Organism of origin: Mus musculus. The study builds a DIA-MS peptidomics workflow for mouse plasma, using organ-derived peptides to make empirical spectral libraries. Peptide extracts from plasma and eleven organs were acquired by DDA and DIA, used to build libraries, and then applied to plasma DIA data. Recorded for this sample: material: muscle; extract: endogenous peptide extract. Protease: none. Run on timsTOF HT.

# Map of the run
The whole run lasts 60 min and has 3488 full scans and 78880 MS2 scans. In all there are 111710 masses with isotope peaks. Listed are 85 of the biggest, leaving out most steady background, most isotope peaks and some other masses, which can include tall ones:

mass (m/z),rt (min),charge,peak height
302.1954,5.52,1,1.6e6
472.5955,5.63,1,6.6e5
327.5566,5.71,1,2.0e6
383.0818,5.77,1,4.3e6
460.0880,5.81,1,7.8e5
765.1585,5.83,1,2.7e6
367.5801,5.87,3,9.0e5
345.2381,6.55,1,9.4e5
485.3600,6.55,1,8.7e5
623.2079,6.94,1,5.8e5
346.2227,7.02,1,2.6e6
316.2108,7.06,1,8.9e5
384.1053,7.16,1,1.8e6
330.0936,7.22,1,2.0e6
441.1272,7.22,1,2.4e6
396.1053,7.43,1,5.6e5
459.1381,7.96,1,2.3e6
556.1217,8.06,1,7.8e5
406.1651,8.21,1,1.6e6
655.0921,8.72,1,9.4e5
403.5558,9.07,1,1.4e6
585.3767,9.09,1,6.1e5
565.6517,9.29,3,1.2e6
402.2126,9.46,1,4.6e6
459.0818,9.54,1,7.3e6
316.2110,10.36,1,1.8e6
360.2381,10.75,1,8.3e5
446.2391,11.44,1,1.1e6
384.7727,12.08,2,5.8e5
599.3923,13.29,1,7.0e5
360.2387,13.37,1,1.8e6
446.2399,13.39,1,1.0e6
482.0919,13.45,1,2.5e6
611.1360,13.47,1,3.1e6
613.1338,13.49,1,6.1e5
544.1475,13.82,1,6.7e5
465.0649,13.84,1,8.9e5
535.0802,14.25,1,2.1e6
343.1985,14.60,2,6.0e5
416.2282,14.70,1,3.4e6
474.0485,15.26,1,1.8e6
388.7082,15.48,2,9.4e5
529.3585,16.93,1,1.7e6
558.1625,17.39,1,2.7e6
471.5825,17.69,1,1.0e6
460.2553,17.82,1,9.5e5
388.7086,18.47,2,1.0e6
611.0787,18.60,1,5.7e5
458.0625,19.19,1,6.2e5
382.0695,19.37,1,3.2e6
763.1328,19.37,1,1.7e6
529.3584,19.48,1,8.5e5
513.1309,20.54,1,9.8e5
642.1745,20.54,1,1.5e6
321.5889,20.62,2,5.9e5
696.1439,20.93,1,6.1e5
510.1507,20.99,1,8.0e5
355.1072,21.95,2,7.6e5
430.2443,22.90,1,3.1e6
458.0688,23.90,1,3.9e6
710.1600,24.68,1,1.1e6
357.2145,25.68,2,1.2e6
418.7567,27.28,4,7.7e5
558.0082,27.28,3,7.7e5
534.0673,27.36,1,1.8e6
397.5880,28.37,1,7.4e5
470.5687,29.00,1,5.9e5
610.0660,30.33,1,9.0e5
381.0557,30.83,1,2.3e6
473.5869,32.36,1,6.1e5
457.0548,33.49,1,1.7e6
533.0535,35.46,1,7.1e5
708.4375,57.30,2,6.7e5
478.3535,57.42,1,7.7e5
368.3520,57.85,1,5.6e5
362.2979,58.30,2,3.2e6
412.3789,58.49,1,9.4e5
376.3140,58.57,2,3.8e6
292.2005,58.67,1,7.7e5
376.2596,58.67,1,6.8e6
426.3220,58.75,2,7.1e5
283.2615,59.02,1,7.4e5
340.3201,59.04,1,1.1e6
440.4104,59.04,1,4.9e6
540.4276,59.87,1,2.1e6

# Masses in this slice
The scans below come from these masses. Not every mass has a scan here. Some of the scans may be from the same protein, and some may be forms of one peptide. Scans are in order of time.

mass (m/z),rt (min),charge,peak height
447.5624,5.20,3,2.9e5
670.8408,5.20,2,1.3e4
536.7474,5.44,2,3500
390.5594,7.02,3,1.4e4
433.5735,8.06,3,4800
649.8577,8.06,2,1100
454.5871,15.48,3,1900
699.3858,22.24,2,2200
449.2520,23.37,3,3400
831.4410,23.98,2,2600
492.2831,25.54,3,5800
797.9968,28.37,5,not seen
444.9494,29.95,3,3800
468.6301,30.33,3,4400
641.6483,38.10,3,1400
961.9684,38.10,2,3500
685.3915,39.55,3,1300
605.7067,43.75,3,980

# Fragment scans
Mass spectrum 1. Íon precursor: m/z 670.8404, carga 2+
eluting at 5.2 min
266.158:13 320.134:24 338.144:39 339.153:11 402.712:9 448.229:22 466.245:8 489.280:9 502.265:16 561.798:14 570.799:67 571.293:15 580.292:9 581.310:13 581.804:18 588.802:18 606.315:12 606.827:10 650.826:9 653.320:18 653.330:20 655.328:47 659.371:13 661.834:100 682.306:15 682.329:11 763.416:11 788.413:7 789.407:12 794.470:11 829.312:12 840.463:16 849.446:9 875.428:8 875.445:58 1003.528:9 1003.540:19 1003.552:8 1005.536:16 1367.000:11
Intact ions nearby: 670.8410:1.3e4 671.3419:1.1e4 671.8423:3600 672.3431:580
Peptide matches: {"EAHKSEIAHRY": "firm, 99%"}
Annotated peaks:
659.371: y5+
788.413: y6+
875.445: y7+
1003.528: y8+
502.265: y8++
570.799: y9++
606.315: y10++
338.144: b3+
466.245: b4+
682.306: b6+
580.292: b10++
561.798: y9-H2O++
320.134: b3-H2O+
448.229: b4-H2O+
571.293: b10-H2O++
661.834: prec-H2O++
266.158: HK internal

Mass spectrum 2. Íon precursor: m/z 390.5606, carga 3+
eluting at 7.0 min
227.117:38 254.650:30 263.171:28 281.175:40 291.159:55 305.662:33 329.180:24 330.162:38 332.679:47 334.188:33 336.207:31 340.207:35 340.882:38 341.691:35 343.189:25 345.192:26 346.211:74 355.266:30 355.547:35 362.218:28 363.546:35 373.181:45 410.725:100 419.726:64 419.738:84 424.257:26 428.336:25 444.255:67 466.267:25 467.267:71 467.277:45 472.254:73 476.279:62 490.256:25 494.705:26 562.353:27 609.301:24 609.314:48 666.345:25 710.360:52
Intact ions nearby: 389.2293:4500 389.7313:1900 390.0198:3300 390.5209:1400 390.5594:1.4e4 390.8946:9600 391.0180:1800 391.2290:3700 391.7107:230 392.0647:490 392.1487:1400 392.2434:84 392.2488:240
Peptide matches: {"SREVHTKIIS": "firm, 99%"}
Annotated peaks:
373.181: b3+
472.254: b4+
609.314: b5+
710.360: b6+
419.726: b7++
476.279: b8++
227.117: b2-NH3+
410.725: b7-H2O++
467.267: b8-H2O++
345.192: a3+
444.255: a4+

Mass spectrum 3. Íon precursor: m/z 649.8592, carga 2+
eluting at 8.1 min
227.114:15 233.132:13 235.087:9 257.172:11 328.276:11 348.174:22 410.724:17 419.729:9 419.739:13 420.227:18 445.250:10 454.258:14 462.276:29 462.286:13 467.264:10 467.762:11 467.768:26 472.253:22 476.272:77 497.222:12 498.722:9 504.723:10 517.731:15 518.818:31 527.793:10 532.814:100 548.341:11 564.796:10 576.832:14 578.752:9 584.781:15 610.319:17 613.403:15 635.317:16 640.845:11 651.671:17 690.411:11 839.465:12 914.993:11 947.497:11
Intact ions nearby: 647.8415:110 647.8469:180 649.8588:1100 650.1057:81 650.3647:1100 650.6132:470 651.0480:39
Compared with scan 2, the neutral mass is about 129.04 Da heavier. The peaks in common include that scan's b4+, b7++ and b8++.
Peptide matches: {"SREVHTKIISE": "firm, 99%"}
Annotated peaks:
348.174: y3+
690.411: y6+
472.253: b4+
419.729: b7++
476.272: b8++
532.814: b9++
227.114: b2-NH3+
410.724: b7-H2O++
467.264: b8-H2O++
467.762: b8-NH3++
640.845: prec-H2O++

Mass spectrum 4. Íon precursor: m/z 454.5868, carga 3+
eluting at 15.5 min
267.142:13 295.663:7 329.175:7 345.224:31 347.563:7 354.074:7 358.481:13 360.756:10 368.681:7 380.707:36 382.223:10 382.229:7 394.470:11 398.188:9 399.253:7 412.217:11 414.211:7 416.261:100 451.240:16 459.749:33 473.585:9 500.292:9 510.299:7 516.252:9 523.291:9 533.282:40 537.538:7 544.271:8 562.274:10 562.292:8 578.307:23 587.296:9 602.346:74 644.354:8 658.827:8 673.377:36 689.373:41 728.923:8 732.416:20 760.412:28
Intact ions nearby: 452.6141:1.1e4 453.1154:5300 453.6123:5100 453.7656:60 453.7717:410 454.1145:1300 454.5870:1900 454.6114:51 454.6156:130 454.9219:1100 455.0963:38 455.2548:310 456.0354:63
Peptide matches: {"GERAFKAWAVAR": "firm, 99%"}
Annotated peaks:
345.224: y3+
416.261: y4+
602.346: y5+
673.377: y6+
510.299: y9++
414.211: b4+
689.373: b6+
760.412: b7+
380.707: b7++
644.354: y11-NH3++
732.416: a7+

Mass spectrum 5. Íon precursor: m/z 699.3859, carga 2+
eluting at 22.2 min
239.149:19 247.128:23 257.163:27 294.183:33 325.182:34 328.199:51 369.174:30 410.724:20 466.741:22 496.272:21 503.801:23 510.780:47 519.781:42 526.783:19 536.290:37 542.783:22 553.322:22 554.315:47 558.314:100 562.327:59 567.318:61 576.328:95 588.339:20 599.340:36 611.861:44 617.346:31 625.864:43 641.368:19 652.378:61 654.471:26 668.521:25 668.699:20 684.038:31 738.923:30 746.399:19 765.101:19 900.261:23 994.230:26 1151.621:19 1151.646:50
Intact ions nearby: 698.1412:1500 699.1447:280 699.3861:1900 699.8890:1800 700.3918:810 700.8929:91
Peptide matches: {"QKAPQVSTPTLVE": "firm, 99%"}
Annotated peaks:
247.128: y2+
558.314: y5+
746.399: y7+
257.163: b2+
328.199: b3+
652.378: b6+
519.781: b10++
1151.646: b11+
576.328: b11++
625.864: b12++
239.149: b2-H2O+
536.290: b5-NH3+
510.780: b10-H2O++
567.318: b11-H2O++
617.346: b12-NH3++

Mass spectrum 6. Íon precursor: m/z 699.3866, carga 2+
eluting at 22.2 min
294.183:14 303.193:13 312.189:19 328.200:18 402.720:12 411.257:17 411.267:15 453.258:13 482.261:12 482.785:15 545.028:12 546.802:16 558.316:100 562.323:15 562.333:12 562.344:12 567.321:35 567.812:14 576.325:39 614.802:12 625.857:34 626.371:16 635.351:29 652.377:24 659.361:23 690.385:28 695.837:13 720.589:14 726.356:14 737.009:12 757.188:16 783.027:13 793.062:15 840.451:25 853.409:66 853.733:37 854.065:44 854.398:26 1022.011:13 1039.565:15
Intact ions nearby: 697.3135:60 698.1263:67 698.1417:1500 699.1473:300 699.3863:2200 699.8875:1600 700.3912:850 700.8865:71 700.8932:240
The same precursor as scan 5 and at about the same time. Recurring here: scan 5's b3+, b6+, b11++, b12++ and y5+.
Peptide matches: {"QKAPQVSTPTLVE": "firm, 99%"}
Annotated peaks:
558.316: y5+
659.361: y6+
635.351: y12++
328.200: b3+
652.377: b6+
840.451: b8+
576.325: b11++
625.857: b12++
567.321: b11-H2O++
567.812: b11-NH3++
690.385: prec-H2O++
294.183: PTL-H2O internal
312.189: PTL internal
411.257: PTLV internal

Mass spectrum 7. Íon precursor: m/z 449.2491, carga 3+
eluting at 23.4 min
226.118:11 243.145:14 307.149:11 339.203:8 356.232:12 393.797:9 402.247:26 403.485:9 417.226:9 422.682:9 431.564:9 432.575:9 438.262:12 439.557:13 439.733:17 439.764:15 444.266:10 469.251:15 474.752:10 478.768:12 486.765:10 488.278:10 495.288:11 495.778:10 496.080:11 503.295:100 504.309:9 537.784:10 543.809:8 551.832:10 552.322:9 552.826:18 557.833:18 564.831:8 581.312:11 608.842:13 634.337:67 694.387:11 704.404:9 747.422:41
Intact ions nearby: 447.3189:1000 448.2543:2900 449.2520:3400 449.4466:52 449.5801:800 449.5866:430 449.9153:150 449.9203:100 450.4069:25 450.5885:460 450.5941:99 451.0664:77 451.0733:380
Peptide matches: {"ENLNKLMTNLR": "firm, 99%"}
Annotated peaks:
402.247: y3+
503.295: y4+
634.337: y5+
747.422: y6+
438.262: y7++
495.288: y8++
551.832: y9++
608.842: y10++
243.145: y4-H2O++
486.765: y8-NH3++
581.312: b5-H2O+
694.387: b6-H2O+
356.232: LNK internal

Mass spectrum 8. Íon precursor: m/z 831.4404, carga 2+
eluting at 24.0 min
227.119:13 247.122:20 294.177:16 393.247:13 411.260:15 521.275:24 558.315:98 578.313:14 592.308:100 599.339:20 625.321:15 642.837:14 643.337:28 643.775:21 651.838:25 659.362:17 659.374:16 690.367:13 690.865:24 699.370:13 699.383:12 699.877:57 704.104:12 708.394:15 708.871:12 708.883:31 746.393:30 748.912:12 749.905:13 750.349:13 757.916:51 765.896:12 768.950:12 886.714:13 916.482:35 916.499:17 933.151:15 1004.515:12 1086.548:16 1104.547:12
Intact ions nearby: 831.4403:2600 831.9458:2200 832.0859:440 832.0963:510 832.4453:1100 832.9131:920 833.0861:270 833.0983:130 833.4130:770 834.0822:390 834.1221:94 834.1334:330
Compared with scan 6, this peptide measures about 264.11 Da heavier. Recurring here: scan 6's y5+ and y6+. Shifted by that mass, divided by the ion's charge: scan 6's b3+ to 592.308 (b5+ here), b6+ to 916.482 (b8+ here), b8+ to 1104.547 (b10+ here), b11++ to 708.394 (b13++ here), b12++ to 757.916 (b14++ here).
Peptide matches: {"YTQKAPQVSTPTLVE": "firm, 99%"}
Annotated peaks:
558.315: y5+
659.362: y6+
746.393: y7+
699.383: y13++
749.905: y14++
521.275: b4+
592.308: b5+
916.482: b8+
1104.547: b10+
651.838: b12++
708.394: b13++
757.916: b14++
690.367: y13-H2O++
690.865: y13-NH3++
1086.548: b10-H2O+
642.837: b12-H2O++
643.337: b12-NH3++
699.370: b13-H2O++
699.877: b13-NH3++
748.912: b14-H2O++
411.260: PTLV internal

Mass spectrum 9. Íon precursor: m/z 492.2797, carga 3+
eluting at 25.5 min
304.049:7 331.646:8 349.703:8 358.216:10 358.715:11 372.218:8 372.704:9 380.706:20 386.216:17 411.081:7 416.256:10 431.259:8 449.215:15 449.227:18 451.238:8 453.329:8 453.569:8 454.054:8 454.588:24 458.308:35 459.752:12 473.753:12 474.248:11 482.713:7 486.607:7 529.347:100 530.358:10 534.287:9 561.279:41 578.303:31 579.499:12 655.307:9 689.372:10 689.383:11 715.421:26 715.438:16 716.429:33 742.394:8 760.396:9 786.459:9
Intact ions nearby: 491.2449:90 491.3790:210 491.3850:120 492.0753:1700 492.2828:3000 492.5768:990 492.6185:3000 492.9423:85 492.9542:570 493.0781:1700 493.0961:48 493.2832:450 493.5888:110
Relative to scan 4, this peptide measures about 113.08 Da heavier. The peaks in common include scan 4's b6+, b7+ and b7++. Shifted by that mass: that scan's y3+ to 458.308 (y4+ here), y4+ to 529.347 (y5+ here), y5+ to 715.421 (y6+ here), y6+ to 786.459 (y7+ here).
Peptide matches: {"GERAFKAWAVARL": "good, 90%"}
Annotated peaks:
458.308: y4+
529.347: y5+
715.421: y6+
358.216: y6++
786.459: y7+
561.279: b5+
689.372: b6+
760.396: b7+
380.706: b7++
473.753: b8++
349.703: y6-NH3++
742.394: b7-H2O+
486.607: prec-NH3+++
386.216: KAW internal

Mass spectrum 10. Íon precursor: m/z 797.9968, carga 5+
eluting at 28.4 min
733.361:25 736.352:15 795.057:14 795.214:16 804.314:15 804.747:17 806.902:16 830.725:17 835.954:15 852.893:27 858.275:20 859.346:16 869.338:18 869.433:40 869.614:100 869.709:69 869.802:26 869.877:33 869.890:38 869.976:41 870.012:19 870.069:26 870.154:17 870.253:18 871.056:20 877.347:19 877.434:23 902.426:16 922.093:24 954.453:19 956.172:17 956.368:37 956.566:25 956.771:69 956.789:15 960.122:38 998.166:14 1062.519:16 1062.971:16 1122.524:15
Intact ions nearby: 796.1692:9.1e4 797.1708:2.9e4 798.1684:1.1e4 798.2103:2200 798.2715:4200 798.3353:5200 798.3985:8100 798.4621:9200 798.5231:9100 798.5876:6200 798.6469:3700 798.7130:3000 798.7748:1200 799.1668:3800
Peptide matches: no confident match

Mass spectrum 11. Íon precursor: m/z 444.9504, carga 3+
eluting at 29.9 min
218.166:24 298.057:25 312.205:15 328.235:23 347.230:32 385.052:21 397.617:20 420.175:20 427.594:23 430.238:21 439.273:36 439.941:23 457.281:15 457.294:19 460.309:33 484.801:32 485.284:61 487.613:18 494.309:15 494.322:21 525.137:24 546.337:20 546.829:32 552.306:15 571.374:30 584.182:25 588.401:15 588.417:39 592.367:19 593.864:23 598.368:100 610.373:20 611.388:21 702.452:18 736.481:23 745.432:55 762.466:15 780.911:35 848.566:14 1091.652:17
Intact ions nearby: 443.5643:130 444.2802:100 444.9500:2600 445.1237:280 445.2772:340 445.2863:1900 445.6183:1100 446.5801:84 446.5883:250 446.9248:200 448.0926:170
Peptide matches: {"TRLNLFKLSKL": "firm, 99%"}
Annotated peaks:
347.230: y3+
460.309: y4+
588.401: y5+
848.566: y7+
485.284: b4+
598.368: b5+
745.432: b6+
571.374: y5-NH3+
484.801: b8-H2O++
592.367: b10-H2O++
439.273: prec-NH3+++

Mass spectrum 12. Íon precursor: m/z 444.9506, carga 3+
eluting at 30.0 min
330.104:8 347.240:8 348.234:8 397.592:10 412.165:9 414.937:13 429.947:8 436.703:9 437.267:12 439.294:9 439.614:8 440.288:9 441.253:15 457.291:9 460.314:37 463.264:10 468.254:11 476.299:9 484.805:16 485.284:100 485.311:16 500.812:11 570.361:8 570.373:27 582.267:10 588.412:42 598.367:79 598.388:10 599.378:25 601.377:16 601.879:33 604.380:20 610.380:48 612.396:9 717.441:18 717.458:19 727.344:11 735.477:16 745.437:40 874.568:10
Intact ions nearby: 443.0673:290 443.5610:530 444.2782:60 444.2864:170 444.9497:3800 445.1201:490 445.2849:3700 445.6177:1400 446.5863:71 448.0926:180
Same precursor as scan 11 and at about the same time. Recurring here: that scan's b4+, b5+, b6+, y4+ and y5+.
Peptide matches: {"TRLNLFKLSKL": "firm, 99%"}
Annotated peaks:
460.314: y4+
588.412: y5+
735.477: y6+
485.284: b4+
598.367: b5+
745.437: b6+
437.267: b7++
601.377: b10++
468.254: b4-NH3+
484.805: b8-H2O++
457.291: a4+
570.373: a5+
717.441: a6+
485.311: b8-H2O++ isotope

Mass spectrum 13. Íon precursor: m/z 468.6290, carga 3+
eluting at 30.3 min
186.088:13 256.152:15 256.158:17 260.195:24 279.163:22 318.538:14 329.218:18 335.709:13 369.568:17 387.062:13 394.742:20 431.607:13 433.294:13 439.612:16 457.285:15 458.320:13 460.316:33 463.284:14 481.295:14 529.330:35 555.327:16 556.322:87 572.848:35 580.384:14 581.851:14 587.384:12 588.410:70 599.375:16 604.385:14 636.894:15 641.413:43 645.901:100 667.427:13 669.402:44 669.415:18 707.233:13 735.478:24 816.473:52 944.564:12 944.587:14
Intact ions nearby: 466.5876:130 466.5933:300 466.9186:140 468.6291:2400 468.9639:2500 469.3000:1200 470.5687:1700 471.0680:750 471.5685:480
Compared with scan 12, the neutral mass is about 71.04 Da heavier. Recurring here: that scan's y4+, y5+ and y6+. Shifted by that mass, divided by the ion's charge: scan 12's b4+ to 556.322 (b5+ here), b5+ to 669.402 (b6+ here), b6+ to 816.473 (b7+ here), b10++ to 636.894 (b11++ here).
Peptide matches: {"ATRLNLFKLSKL": "firm, 99%"}
Annotated peaks:
260.195: y2+
460.316: y4+
588.410: y5+
735.478: y6+
556.322: b5+
669.402: b6+
816.473: b7+
944.564: b8+
529.330: b9++
572.848: b10++
636.894: b11++
329.218: y3-H2O+
944.587: y8-H2O+
641.413: a6+

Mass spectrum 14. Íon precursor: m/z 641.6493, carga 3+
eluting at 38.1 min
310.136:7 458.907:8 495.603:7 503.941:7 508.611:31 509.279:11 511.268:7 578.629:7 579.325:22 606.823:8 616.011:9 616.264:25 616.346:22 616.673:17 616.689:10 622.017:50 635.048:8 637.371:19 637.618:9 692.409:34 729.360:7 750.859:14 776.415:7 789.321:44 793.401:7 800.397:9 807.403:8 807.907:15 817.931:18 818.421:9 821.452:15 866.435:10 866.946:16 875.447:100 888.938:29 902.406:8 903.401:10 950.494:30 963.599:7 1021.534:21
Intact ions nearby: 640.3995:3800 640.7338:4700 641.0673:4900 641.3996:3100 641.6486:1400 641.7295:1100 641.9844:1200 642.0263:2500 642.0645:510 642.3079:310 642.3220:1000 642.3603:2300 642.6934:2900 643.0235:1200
Peptide matches: {"[+42.0106]-MDSQRELAEELRLYQ": "firm, 99%"}
Annotated peaks:
310.136: y2+
579.325: y4+
692.409: y5+
821.452: y6+
950.494: y7+
1021.534: y8+
511.268: y8++
817.931: y13++
875.447: y14++
789.321: b6+
902.406: b7+
616.264: b10++
750.859: b12++
807.403: b13++
888.938: b14++
866.435: y14-H2O++

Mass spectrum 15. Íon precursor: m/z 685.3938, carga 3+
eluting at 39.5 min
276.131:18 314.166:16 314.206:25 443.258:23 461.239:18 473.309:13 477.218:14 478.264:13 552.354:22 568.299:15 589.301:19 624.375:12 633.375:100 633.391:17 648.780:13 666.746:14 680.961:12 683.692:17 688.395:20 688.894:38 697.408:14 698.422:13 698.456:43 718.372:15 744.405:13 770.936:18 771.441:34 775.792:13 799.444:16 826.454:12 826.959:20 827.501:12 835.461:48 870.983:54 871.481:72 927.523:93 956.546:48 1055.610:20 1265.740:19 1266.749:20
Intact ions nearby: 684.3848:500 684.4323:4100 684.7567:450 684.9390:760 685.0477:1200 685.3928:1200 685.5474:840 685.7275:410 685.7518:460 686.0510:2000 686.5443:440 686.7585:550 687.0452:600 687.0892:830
Peptide matches: {"TVLAEFQPLVEEPKNLVK": "firm, 99%"}
Annotated peaks:
473.309: y4+
698.456: y6+
827.501: y7+
956.546: y8+
1055.610: y9+
1265.740: y11+
633.375: y11++
697.408: y12++
770.936: y13++
835.461: y14++
870.983: y15++
927.523: y16++
314.206: b3+
624.375: y11-H2O++
688.395: y12-H2O++
688.894: y12-NH3++
826.454: y14-H2O++
826.959: y14-NH3++
461.239: LAEF internal
552.354: PKNLV internal
568.299: PLVEE internal
871.481: y15++ isotope
1266.749: y11+ isotope

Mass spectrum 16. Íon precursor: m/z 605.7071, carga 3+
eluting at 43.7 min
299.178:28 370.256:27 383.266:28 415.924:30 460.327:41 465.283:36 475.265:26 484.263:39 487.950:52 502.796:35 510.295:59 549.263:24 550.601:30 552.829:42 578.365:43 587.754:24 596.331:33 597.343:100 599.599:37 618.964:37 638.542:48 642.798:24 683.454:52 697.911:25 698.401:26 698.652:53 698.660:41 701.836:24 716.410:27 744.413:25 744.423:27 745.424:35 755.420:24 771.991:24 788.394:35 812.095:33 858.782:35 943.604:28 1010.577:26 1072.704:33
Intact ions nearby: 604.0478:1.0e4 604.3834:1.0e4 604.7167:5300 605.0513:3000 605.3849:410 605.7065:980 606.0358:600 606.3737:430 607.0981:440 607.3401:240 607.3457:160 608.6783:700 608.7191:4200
Peptide matches: {"RNVNIFKFIIPNIVK": "good, 90%"}
Annotated peaks:
683.454: y6+
943.604: y8+
484.263: b4+
597.343: b5+
299.178: b5++
744.413: b6+
510.295: b8++

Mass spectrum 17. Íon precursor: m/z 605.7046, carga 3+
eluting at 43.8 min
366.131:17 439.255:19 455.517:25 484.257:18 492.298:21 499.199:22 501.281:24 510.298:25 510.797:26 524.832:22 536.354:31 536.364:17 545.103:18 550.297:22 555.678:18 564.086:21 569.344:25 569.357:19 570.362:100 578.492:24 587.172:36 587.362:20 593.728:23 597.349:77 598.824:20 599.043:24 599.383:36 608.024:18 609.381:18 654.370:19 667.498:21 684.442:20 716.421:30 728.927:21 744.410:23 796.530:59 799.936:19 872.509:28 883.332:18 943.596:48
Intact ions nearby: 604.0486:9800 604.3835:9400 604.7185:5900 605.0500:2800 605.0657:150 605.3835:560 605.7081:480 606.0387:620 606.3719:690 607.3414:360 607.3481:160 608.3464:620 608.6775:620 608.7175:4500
The same precursor as scan 16 and at about the same time. The peaks in common include that scan's b4+, b5+, b6+, b8++ and y8+.
Peptide matches: {"RNVNIFKFIIPNIVK": "firm, 99%"}
Annotated peaks:
570.362: y5+
796.530: y7+
943.596: y8+
536.354: y9++
484.257: b4+
597.349: b5+
744.410: b6+
872.509: b7+
510.298: b8++
728.927: b12++
501.281: b8-H2O++
569.357: a5+
716.421: a6+
510.797: b8++ isotope

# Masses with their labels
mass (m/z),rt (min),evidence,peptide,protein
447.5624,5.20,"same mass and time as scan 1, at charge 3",EAHKSEIAHRY,Alb
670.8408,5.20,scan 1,EAHKSEIAHRY,Alb
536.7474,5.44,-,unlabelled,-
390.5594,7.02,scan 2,SREVHTKIIS,Myh1 (or a close relative)
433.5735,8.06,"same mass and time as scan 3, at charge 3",SREVHTKIISE,Myh1 (or a close relative)
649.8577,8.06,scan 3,SREVHTKIISE,Myh1 (or a close relative)
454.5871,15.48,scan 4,GERAFKAWAVAR,Alb
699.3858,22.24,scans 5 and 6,QKAPQVSTPTLVE,Alb
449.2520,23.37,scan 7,ENLNKLMTNLR,Myh1 (or a close relative)
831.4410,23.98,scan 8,YTQKAPQVSTPTLVE,Alb
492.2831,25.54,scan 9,GERAFKAWAVARL,Alb
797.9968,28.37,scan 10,unlabelled,-
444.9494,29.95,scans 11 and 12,TRLNLFKLSKL,Klhl41
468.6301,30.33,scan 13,ATRLNLFKLSKL,Klhl41
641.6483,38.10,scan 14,[+42.0106]-MDSQRELAEELRLYQ,Klhl41
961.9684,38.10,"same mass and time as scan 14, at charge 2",[+42.0106]-MDSQRELAEELRLYQ,Klhl41
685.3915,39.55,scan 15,TVLAEFQPLVEEPKNLVK,Alb
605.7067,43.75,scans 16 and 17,RNVNIFKFIIPNIVK,Ldha

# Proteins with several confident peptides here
- Scans 1, 4, 5, 6, 8, 9 and 15: 6 peptides of Albumin (Alb, P07724). These scans cover residues 25-35, 231-243, 396-413 and 435-449 of its 608 residues.
- Scans 2, 3 and 7: 3 peptides of Myosin-1 (Myh1, Q5SX40). These scans cover residues 660-670 and 1931-1941 of its 1942 residues. Each could also come from a close relative.
- Scans 11, 12, 13 and 14: 3 peptides of Kelch-like protein 41 (Klhl41, A2AUC9). These scans cover residues 1-15 and 595-606 of its 606 residues.